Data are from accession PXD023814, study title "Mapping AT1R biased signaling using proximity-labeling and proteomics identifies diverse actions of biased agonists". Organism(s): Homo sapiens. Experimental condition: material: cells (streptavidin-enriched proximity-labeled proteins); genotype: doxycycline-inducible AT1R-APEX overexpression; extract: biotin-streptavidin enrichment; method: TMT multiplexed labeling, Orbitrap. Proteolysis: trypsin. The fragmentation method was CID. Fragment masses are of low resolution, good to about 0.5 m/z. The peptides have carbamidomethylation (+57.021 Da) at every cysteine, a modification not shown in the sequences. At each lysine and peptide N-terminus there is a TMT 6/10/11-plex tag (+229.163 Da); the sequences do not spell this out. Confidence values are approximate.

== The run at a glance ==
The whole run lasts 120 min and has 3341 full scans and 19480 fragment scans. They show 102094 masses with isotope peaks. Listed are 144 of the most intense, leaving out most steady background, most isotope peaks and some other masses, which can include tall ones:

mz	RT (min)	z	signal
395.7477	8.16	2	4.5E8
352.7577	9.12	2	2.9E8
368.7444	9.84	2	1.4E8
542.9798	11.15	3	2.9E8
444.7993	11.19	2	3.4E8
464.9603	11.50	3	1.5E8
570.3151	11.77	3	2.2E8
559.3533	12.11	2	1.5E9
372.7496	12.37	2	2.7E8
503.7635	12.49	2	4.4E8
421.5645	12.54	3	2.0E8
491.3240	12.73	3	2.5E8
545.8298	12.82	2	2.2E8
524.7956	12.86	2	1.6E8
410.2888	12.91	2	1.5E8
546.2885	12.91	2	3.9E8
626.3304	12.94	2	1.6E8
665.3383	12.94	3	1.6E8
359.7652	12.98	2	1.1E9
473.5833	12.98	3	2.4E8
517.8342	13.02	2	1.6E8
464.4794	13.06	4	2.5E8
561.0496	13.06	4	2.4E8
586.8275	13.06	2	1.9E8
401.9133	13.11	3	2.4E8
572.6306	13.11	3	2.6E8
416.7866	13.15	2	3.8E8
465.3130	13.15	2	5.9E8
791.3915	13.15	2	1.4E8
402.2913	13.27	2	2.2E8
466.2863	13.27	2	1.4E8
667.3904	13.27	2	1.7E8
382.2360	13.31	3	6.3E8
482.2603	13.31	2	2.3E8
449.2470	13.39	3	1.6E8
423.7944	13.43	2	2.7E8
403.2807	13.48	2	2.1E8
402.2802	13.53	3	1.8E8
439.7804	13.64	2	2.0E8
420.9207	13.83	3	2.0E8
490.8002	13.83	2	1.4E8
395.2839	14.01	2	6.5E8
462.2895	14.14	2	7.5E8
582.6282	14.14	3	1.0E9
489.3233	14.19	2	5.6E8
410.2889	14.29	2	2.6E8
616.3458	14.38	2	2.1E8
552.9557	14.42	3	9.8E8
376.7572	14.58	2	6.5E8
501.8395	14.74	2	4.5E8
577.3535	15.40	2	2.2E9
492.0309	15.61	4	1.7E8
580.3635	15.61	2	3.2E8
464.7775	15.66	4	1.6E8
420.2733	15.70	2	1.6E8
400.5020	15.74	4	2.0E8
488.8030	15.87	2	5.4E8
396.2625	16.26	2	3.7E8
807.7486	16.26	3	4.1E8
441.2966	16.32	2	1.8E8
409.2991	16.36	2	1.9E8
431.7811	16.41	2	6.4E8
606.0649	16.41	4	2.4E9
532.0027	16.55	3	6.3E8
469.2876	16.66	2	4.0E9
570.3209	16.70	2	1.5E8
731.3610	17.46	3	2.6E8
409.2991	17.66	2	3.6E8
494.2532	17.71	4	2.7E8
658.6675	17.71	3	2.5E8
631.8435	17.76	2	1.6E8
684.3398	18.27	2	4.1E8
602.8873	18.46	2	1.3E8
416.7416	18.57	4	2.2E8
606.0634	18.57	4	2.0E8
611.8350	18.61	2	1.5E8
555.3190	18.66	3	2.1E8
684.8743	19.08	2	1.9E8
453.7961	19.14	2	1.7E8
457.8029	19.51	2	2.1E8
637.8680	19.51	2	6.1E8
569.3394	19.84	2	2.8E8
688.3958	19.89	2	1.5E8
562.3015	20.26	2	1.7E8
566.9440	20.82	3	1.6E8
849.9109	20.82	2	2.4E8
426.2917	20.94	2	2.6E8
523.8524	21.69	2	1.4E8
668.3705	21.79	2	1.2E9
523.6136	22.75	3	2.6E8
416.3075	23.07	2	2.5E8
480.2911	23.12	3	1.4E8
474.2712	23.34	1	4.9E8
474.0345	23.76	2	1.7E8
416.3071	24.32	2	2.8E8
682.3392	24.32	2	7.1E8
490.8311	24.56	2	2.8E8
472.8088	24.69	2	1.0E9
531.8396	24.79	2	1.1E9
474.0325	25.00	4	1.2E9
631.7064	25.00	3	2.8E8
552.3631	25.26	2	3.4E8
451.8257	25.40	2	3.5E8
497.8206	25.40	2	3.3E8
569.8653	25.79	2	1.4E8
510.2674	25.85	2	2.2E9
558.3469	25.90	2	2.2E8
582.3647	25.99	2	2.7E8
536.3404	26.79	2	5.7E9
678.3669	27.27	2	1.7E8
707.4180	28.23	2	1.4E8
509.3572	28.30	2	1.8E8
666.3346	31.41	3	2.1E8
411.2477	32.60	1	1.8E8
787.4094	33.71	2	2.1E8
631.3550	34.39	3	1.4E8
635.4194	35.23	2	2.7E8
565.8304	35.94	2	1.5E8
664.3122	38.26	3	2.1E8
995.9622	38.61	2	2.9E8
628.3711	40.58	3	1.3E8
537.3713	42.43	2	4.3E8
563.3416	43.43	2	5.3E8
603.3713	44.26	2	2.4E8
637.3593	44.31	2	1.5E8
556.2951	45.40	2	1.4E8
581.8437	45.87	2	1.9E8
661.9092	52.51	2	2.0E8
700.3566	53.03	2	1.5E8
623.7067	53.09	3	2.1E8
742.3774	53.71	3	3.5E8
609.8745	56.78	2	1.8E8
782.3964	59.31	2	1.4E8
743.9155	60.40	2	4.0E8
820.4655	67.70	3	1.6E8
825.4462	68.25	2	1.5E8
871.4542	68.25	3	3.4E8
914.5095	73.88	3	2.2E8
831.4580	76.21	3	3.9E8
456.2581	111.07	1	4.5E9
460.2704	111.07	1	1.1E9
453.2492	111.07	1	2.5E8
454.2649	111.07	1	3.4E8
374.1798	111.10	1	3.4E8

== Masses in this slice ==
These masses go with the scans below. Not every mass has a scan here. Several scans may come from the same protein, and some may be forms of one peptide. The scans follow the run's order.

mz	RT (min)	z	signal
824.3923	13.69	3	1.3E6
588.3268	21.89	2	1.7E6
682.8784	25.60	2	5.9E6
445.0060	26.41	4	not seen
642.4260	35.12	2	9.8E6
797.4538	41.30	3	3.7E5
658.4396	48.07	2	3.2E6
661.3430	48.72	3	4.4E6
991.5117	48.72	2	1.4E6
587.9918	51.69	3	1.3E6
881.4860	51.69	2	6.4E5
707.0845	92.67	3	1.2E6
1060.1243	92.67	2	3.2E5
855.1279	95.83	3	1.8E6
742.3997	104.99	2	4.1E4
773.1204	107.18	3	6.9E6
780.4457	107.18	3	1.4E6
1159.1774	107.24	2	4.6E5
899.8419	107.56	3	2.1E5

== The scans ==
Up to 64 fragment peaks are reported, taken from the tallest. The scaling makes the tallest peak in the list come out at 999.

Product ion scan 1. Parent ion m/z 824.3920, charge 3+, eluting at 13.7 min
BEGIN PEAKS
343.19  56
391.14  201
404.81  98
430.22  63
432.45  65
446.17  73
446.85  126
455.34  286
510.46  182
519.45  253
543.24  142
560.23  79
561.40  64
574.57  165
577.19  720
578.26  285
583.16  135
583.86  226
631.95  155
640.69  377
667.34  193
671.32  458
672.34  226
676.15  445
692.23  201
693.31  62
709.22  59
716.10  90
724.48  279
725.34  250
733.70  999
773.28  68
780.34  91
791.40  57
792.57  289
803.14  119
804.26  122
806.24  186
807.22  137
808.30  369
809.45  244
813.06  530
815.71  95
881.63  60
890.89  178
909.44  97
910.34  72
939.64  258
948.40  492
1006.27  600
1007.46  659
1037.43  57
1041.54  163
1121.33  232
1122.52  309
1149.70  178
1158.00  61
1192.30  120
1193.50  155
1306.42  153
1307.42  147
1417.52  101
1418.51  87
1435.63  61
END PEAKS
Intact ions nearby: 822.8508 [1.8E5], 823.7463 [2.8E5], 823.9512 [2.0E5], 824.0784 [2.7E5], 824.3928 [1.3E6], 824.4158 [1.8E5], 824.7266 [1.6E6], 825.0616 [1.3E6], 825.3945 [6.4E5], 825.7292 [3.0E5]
Interpretation: LSLQHTQQNADGQEDGESER
Confidence: 99%
Source protein: Carboxyl-terminal PDZ ligand of neuronal nitric oxide synthase protein (NOS1AP, O75052)
Peak identities: b1 343.19, y3 391.14, b5(2+) 404.81, b2 430.22, b6(2+) 455.34, b7(2+) 519.45, b3 543.24, y5-NH3 560.23, y5 577.19, y5 13C 578.26, b8(2+) 583.16, b9(2+) 640.69, b4 671.32, b4 13C 672.34, b10(2+) 676.15, y6 692.23, y6 13C 693.31, b11-H2O(2+) 724.48, b11(2+) 733.70, b5-NH3 791.40, y7-H2O 803.14, y7-NH3 804.26, b5 808.30, b5 13C 809.45, b14(2+) 890.89, b6 909.44, b6 13C 910.34, b15(2+) 948.40, y9 1006.27, b7 1037.43, y10 1121.33, y11 1192.30, y12 1306.42, y12 13C 1307.42

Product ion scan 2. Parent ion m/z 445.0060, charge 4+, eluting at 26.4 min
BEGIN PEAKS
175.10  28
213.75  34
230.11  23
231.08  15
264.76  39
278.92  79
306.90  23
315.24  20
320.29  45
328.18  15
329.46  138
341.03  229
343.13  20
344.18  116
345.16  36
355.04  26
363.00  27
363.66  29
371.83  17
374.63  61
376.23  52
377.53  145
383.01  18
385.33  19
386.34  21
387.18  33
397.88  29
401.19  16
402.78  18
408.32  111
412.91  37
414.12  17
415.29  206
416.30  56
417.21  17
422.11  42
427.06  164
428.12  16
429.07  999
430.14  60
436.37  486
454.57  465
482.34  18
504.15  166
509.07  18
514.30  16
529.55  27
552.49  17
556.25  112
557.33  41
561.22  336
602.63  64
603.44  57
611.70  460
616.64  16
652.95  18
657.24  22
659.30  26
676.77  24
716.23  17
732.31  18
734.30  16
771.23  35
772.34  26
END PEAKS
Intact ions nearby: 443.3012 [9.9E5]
Interpretation: NVLTNVLRPDNHR
Confidence: 90%
Source protein: Partitioning defective 6 homolog beta (PARD6B, Q9BYG5)
Peak identities: y1 175.10, b4(2+) 329.46, b1 344.18, y6(2+) 397.88, y3-H2O or y10(3+) 408.32, a2 415.29, b6-H2O(2+) 427.06, y7(2+) 454.57, y8(2+) 504.15, b3 556.25, b3 13C 557.33, y9(2+) 561.22, y10(2+) 611.70

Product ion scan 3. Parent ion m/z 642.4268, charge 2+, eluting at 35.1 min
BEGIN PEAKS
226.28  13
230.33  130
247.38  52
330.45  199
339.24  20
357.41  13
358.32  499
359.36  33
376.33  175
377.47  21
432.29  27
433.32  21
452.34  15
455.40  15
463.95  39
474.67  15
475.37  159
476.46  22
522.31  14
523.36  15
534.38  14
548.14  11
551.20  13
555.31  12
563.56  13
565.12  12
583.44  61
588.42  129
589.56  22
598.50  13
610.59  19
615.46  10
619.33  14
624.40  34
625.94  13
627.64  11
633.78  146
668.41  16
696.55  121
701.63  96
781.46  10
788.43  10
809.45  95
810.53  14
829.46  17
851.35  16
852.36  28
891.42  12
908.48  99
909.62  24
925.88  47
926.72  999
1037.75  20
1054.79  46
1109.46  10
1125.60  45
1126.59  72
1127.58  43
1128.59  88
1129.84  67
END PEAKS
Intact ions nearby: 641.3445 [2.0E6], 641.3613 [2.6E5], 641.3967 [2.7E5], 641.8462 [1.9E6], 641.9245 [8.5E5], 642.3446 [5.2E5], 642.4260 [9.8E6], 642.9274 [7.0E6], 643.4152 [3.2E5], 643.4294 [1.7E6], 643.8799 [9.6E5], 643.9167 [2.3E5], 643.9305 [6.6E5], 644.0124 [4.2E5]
Interpretation: QPQLIVK
Confidence: 98%
Source protein: Protocadherin-7 (PCDH7, O60245) (or a close relative)
Peak identities: a1 330.45, b1 358.32, y1 376.33, y1 13C 377.47, y6(2+) 463.95, y2 475.37, y2 13C 476.46, b3 583.44, y3 588.42, y3 13C 589.56, parent-H2O(2+) 633.78, b4 696.55, y4 701.63, b5 809.45, b5 13C 810.53, y6 926.72

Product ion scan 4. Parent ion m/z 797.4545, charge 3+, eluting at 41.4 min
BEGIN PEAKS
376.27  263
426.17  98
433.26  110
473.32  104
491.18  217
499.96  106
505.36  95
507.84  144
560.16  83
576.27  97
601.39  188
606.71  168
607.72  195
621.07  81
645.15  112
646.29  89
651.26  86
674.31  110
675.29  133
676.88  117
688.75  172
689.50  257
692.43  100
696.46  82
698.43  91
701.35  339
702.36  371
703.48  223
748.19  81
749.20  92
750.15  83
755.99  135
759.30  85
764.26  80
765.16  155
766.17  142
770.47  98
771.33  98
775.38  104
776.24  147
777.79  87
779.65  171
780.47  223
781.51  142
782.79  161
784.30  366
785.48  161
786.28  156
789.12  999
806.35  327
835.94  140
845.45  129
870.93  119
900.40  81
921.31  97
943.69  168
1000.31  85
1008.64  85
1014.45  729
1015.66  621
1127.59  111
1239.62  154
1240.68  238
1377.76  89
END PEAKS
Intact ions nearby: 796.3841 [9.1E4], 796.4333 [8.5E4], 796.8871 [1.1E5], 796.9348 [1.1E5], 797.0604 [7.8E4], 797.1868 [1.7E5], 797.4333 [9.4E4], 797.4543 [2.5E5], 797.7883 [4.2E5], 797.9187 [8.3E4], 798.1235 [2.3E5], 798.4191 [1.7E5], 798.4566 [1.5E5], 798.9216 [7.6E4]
Interpretation: SSSPLPTVQLHPQSPTAGK
Confidence: 99%
Source protein: Protocadherin-7 (PCDH7, O60245)
Peak identities: y1 376.27, y2 433.26, b3 491.18, y8(2+) 507.84, y9(2+) 576.27, b11(2+) 688.75, b5 701.35, y5 702.36, y5 13C 703.48, y14(2+) or b14(2+) 845.45, y7-NH3 900.40, y8 1014.45, b10 1239.62

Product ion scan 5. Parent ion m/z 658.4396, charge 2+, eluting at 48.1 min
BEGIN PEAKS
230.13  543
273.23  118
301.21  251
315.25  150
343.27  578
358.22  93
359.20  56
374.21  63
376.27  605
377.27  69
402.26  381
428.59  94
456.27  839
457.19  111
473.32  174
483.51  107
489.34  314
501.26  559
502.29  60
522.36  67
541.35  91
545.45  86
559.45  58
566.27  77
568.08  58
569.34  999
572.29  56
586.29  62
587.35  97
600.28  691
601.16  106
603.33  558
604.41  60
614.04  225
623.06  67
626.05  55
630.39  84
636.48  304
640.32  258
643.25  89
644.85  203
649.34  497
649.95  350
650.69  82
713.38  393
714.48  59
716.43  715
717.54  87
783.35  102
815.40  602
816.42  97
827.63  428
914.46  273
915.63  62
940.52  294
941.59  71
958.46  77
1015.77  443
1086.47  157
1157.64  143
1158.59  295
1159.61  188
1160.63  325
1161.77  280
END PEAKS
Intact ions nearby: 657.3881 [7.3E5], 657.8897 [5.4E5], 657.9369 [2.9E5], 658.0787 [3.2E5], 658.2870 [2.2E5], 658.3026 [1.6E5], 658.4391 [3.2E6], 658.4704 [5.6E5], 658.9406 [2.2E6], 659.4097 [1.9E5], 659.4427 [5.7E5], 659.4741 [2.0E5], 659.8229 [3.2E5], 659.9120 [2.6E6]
Interpretation: ATVVLNIK
Confidence: 99%
Source protein: Protocadherin-7 (PCDH7, O60245)
Peak identities: a1 273.23, b1 301.21, y1-H2O 358.22, a2 374.21, y1 376.27, y1 13C 377.27, b2 402.26, a3 473.32, y2 489.34, b3 501.26, b3 13C 502.29, a4 572.29, y3-NH3 586.29, b4 600.28, b4 13C 601.16, y3 603.33, y3 13C 604.41, parent-H2O(2+) 649.34, b5 713.38, b5 13C 714.48, y4 716.43, y4 13C 717.54, y5 815.40, y5 13C 816.42, b6 827.63, y6 914.46, y6 13C 915.63, b7 940.52, b7 13C 941.59, y7 1015.77

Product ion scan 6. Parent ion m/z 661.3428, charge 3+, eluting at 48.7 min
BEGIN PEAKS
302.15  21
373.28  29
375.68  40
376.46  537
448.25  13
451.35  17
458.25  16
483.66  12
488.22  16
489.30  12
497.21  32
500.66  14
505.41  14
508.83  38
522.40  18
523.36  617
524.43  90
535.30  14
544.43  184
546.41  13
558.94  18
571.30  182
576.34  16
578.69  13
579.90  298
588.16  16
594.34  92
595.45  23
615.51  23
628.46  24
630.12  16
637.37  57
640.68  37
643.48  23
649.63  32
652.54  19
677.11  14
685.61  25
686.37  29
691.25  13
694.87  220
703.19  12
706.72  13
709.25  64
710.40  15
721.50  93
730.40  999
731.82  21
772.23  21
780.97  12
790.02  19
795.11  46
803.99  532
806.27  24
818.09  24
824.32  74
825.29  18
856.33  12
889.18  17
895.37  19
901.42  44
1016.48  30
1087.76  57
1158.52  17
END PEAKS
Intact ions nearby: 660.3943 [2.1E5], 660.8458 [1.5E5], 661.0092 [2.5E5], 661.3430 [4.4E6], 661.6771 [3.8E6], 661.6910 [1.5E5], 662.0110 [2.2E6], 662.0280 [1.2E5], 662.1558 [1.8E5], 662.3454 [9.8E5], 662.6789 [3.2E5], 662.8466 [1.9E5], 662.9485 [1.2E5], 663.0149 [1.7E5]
Interpretation: DLLSNEDAADDAFK
Confidence: 99%
Source protein: Sodium-dependent neutral amino acid transporter B(0)AT2 (SLC6A15, Q9H2J7)
Peak identities: y1 376.46, b7(2+) 508.83, y2 523.36, y2 13C 524.43, b8(2+) 544.43, b3 571.30, b9(2+) 579.90, y3 594.34, y3 13C 595.45, b10-H2O(2+) 628.46, b10(2+) 637.37, b11(2+) 694.87, y4 709.25, y4 13C 710.40, b12-H2O(2+) 721.50, b12(2+) 730.40, b13(2+) 803.99, y5 824.32, y5 13C 825.29, b6 901.42, b7 1016.48, b9 1158.52

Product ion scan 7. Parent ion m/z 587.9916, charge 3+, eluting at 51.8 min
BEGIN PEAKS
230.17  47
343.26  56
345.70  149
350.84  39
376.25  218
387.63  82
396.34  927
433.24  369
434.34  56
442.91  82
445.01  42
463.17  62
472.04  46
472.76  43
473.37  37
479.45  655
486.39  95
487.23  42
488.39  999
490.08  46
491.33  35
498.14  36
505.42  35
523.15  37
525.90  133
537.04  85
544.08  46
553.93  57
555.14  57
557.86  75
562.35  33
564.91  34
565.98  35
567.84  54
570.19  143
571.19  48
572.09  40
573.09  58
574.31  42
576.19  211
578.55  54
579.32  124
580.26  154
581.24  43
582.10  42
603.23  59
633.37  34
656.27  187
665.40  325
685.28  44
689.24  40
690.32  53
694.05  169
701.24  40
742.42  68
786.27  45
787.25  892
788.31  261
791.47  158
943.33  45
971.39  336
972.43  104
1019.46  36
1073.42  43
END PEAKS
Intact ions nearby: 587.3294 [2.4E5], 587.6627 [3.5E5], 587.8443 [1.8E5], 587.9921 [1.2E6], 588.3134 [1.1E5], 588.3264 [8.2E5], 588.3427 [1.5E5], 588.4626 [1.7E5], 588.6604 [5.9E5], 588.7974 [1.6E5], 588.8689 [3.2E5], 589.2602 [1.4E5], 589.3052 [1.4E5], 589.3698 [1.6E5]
Interpretation: IPSEMPSPNFGK
Confidence: 99%
Source protein: Sodium-dependent neutral amino acid transporter B(0)AT2 (SLC6A15, Q9H2J7)
Peak identities: b1 343.26, y1 376.25, y5(2+) 396.34, y2 433.24, y2 13C 434.34, b6(2+) 442.91, b7(2+) 486.39, y7(2+) 488.39, b8-H2O(2+) 525.90, y8(2+) 553.93, y3 580.26, y3 13C 581.24, b4 656.27, b10(2+) 665.40, b11(2+) 694.05, b5 787.25, b5 13C 788.31, y5 791.47, b7 971.39, b7 13C 972.43

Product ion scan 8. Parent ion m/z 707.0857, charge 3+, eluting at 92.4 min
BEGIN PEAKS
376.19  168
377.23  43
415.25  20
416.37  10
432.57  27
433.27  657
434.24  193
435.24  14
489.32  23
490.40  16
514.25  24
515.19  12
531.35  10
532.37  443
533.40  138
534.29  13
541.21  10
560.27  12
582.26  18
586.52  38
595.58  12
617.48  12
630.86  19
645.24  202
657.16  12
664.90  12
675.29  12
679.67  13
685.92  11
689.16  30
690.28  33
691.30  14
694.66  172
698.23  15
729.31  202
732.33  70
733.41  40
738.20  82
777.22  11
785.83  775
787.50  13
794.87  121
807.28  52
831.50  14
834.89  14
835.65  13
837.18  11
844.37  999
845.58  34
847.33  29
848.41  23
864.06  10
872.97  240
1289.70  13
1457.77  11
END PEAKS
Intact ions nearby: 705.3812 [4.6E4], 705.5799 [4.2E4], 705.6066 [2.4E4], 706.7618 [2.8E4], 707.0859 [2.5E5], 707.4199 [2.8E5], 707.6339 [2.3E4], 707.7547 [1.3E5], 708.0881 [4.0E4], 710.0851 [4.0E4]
Interpretation: LFEIDPTSGVVSLVGK
Confidence: 99%
Source protein: Protocadherin-7 (PCDH7, O60245)
Peak identities: y1 376.19, y1 13C 377.23, y2 433.27, y2 13C 434.24, y3-H2O 514.25, y3 532.37, y3 13C 533.40, y4 or b10(2+) 645.24, y12(2+) or b11(2+) 694.66, b12-H2O(2+) or b12-NH3(2+) 729.31, b12(2+) 738.20, b13-H2O(2+) 785.83, b13(2+) 794.87, b14(2+) 844.37, b5 847.33, b15(2+) 872.97

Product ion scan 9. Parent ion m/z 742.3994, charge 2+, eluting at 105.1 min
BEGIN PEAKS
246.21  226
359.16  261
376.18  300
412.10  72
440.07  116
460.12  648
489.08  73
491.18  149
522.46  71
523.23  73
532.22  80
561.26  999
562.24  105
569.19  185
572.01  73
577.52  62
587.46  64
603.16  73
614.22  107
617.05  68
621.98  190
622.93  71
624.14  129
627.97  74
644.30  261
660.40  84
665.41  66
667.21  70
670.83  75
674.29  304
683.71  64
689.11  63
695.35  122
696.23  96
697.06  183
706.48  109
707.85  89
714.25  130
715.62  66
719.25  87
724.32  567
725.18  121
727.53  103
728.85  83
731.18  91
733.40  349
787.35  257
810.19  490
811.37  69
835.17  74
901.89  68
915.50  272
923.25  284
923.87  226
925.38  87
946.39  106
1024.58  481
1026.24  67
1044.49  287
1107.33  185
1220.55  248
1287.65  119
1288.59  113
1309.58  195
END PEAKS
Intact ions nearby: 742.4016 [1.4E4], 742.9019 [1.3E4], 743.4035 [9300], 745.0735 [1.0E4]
Interpretation: MVTVM[Oxidation]DADK
Confidence: 99%
Source protein: Protocadherin-7 (PCDH7, O60245)
Peak identities: y1-NH3 359.16, y1 376.18, b2 460.12, y2 491.18, b3 561.26, b4 660.40, parent-H2O(2+) 733.40, y6 923.25, y7 1024.58

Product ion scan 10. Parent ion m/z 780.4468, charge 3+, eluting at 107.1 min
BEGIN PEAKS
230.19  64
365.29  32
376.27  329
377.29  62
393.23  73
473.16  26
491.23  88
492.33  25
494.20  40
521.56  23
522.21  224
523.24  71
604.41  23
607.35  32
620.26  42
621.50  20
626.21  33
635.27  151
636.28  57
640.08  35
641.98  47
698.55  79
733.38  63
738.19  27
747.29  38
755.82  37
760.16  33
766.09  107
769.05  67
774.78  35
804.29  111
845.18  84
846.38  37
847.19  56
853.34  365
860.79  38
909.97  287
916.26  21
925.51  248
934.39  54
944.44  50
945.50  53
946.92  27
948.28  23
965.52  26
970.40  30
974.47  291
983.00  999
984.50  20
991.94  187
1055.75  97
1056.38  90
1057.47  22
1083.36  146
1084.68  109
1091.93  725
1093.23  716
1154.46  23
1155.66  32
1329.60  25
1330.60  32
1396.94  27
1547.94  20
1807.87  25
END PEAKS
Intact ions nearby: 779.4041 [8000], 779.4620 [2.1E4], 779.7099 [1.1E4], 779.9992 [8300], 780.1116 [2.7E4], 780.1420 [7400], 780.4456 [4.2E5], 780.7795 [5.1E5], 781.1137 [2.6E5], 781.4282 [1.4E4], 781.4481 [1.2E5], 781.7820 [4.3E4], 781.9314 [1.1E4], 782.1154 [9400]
Interpretation: no reliable match

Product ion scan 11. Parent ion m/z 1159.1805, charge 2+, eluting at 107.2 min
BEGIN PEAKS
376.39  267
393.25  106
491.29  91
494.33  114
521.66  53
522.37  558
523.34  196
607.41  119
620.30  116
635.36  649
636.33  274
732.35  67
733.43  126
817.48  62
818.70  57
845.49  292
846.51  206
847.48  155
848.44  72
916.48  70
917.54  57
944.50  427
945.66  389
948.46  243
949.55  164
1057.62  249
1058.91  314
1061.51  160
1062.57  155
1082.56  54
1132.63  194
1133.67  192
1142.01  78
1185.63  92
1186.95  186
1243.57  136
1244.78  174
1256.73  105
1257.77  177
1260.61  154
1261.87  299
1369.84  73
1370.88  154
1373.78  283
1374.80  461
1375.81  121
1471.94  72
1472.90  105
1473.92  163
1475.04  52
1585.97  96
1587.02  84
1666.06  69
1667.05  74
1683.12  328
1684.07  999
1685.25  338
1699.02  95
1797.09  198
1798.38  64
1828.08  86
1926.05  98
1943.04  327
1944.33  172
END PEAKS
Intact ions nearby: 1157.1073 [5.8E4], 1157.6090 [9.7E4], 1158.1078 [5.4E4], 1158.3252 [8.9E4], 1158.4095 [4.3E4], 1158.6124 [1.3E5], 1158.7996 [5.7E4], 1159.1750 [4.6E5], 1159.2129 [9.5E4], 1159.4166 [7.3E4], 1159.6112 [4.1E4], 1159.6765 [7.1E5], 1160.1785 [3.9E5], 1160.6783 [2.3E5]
Interpretation: YELPLVIQALTNIEDK
Confidence: 99%
Source protein: Sodium-coupled neutral amino acid symporter 2 (SLC38A2, Q96QD8)
Peak identities: y1 376.39, b1 393.25, y2 491.29, a2 494.33, b2 522.37, b2 13C 523.34, a3 607.41, y3 620.30, b3 635.36, b3 13C 636.33, b4 732.35, y4 733.43, a5 817.48, b5 845.49, b5 13C 846.51, y5 847.48, y5 13C 848.44, a6 916.48, b6 944.50, y6 948.46, y6 13C 949.55, b7 1057.62, y7 1061.51, y8 1132.63, b8 1185.63, y9-NH3 1243.57, b9 1256.73, y9 1260.61, b10 1369.84, y10 1373.78, y11 1472.90, y12 1585.97, y12 13C 1587.02, y13-NH3 1666.06, y13-NH3 13C 1667.05, y13 1683.12

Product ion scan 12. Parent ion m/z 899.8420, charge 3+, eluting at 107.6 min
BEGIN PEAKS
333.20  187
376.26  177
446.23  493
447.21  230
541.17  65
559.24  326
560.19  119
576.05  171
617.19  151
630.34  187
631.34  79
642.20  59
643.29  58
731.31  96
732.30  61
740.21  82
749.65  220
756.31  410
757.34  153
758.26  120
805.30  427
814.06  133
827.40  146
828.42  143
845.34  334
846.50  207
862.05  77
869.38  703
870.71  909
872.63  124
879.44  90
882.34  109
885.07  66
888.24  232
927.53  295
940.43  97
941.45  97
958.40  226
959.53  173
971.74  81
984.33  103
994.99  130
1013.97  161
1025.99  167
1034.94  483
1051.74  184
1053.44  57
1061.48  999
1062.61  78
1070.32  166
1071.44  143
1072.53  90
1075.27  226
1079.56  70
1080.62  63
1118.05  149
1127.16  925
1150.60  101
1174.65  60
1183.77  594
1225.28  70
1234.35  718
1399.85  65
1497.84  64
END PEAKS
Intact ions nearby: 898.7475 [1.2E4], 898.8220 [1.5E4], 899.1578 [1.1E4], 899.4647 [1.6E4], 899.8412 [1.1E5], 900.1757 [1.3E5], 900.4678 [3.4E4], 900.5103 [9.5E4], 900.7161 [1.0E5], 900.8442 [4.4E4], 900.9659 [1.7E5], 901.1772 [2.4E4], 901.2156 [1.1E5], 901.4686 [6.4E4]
Interpretation: DVQAILPLAMDTEIINTAILTGR
Confidence: 99%
Source protein: Transmembrane protein 132E (TMEM132E, Q6IEE7)
Peak identities: y3 333.20, y4 446.23, y5-H2O 541.17, y5 559.24, y5 13C 560.19, y6 630.34, y6 13C 631.34, y12-H2O(2+) 642.20, y7 731.31, b12-H2O(2+) 740.21, b12(2+) 749.65, b5 756.31, b5 13C 757.34, b13(2+) 814.06, y8-H2O 827.40, y8 845.34, y8 13C 846.50, b6 869.38, b14(2+) 870.71, y9-H2O 940.43, y9-NH3 941.45, y9 958.40, y9 13C 959.53, y18(2+) 971.74, b16(2+) 984.33, b17(2+) 1034.94, y10-H2O 1053.44, b18-H2O(2+) or b8-H2O 1061.48, b18(2+) 1070.32, b8 1079.56, b9 1150.60, b12 1497.84

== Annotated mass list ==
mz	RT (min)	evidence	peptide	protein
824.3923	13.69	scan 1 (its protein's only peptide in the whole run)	LSLQHTQQNADGQEDGESER	NOS1AP (rests on one peptide)
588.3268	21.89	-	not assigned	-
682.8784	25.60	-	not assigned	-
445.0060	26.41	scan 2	NVLTNVLRPDNHR	PARD6B
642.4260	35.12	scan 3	QPQLIVK	PCDH7 (or a close relative)
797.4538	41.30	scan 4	SSSPLPTVQLHPQSPTAGK	PCDH7
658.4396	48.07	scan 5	ATVVLNIK	PCDH7
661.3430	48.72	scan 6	DLLSNEDAADDAFK	SLC6A15
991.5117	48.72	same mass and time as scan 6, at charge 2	DLLSNEDAADDAFK	SLC6A15
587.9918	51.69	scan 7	IPSEMPSPNFGK	SLC6A15
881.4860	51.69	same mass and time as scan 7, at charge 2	IPSEMPSPNFGK	SLC6A15
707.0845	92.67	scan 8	LFEIDPTSGVVSLVGK	PCDH7
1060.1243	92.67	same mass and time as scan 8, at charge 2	LFEIDPTSGVVSLVGK	PCDH7
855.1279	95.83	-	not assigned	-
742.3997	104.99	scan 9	MVTVM[Oxidation]DADK	PCDH7
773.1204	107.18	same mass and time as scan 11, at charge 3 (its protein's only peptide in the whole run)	YELPLVIQALTNIEDK	SLC38A2 (rests on one peptide)
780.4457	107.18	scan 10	not assigned	-
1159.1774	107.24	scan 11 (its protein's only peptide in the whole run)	YELPLVIQALTNIEDK	SLC38A2 (rests on one peptide)
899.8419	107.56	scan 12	DVQAILPLAMDTEIINTAILTGR	TMEM132E

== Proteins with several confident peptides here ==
- Scans 3, 4, 5, 8 and 9: 5 peptides of Protocadherin-7 (PCDH7, O60245). These scans cover residues 257-263, 399-406, 660-668, 791-806 and 998-1016 of its 1069 residues. 1 of the peptides could also come from a close relative.
- Scans 6 and 7: 2 peptides of Sodium-dependent neutral amino acid transporter B(0)AT2 (SLC6A15, Q9H2J7). These scans cover residues 22-35 and 681-692 of its 730 residues.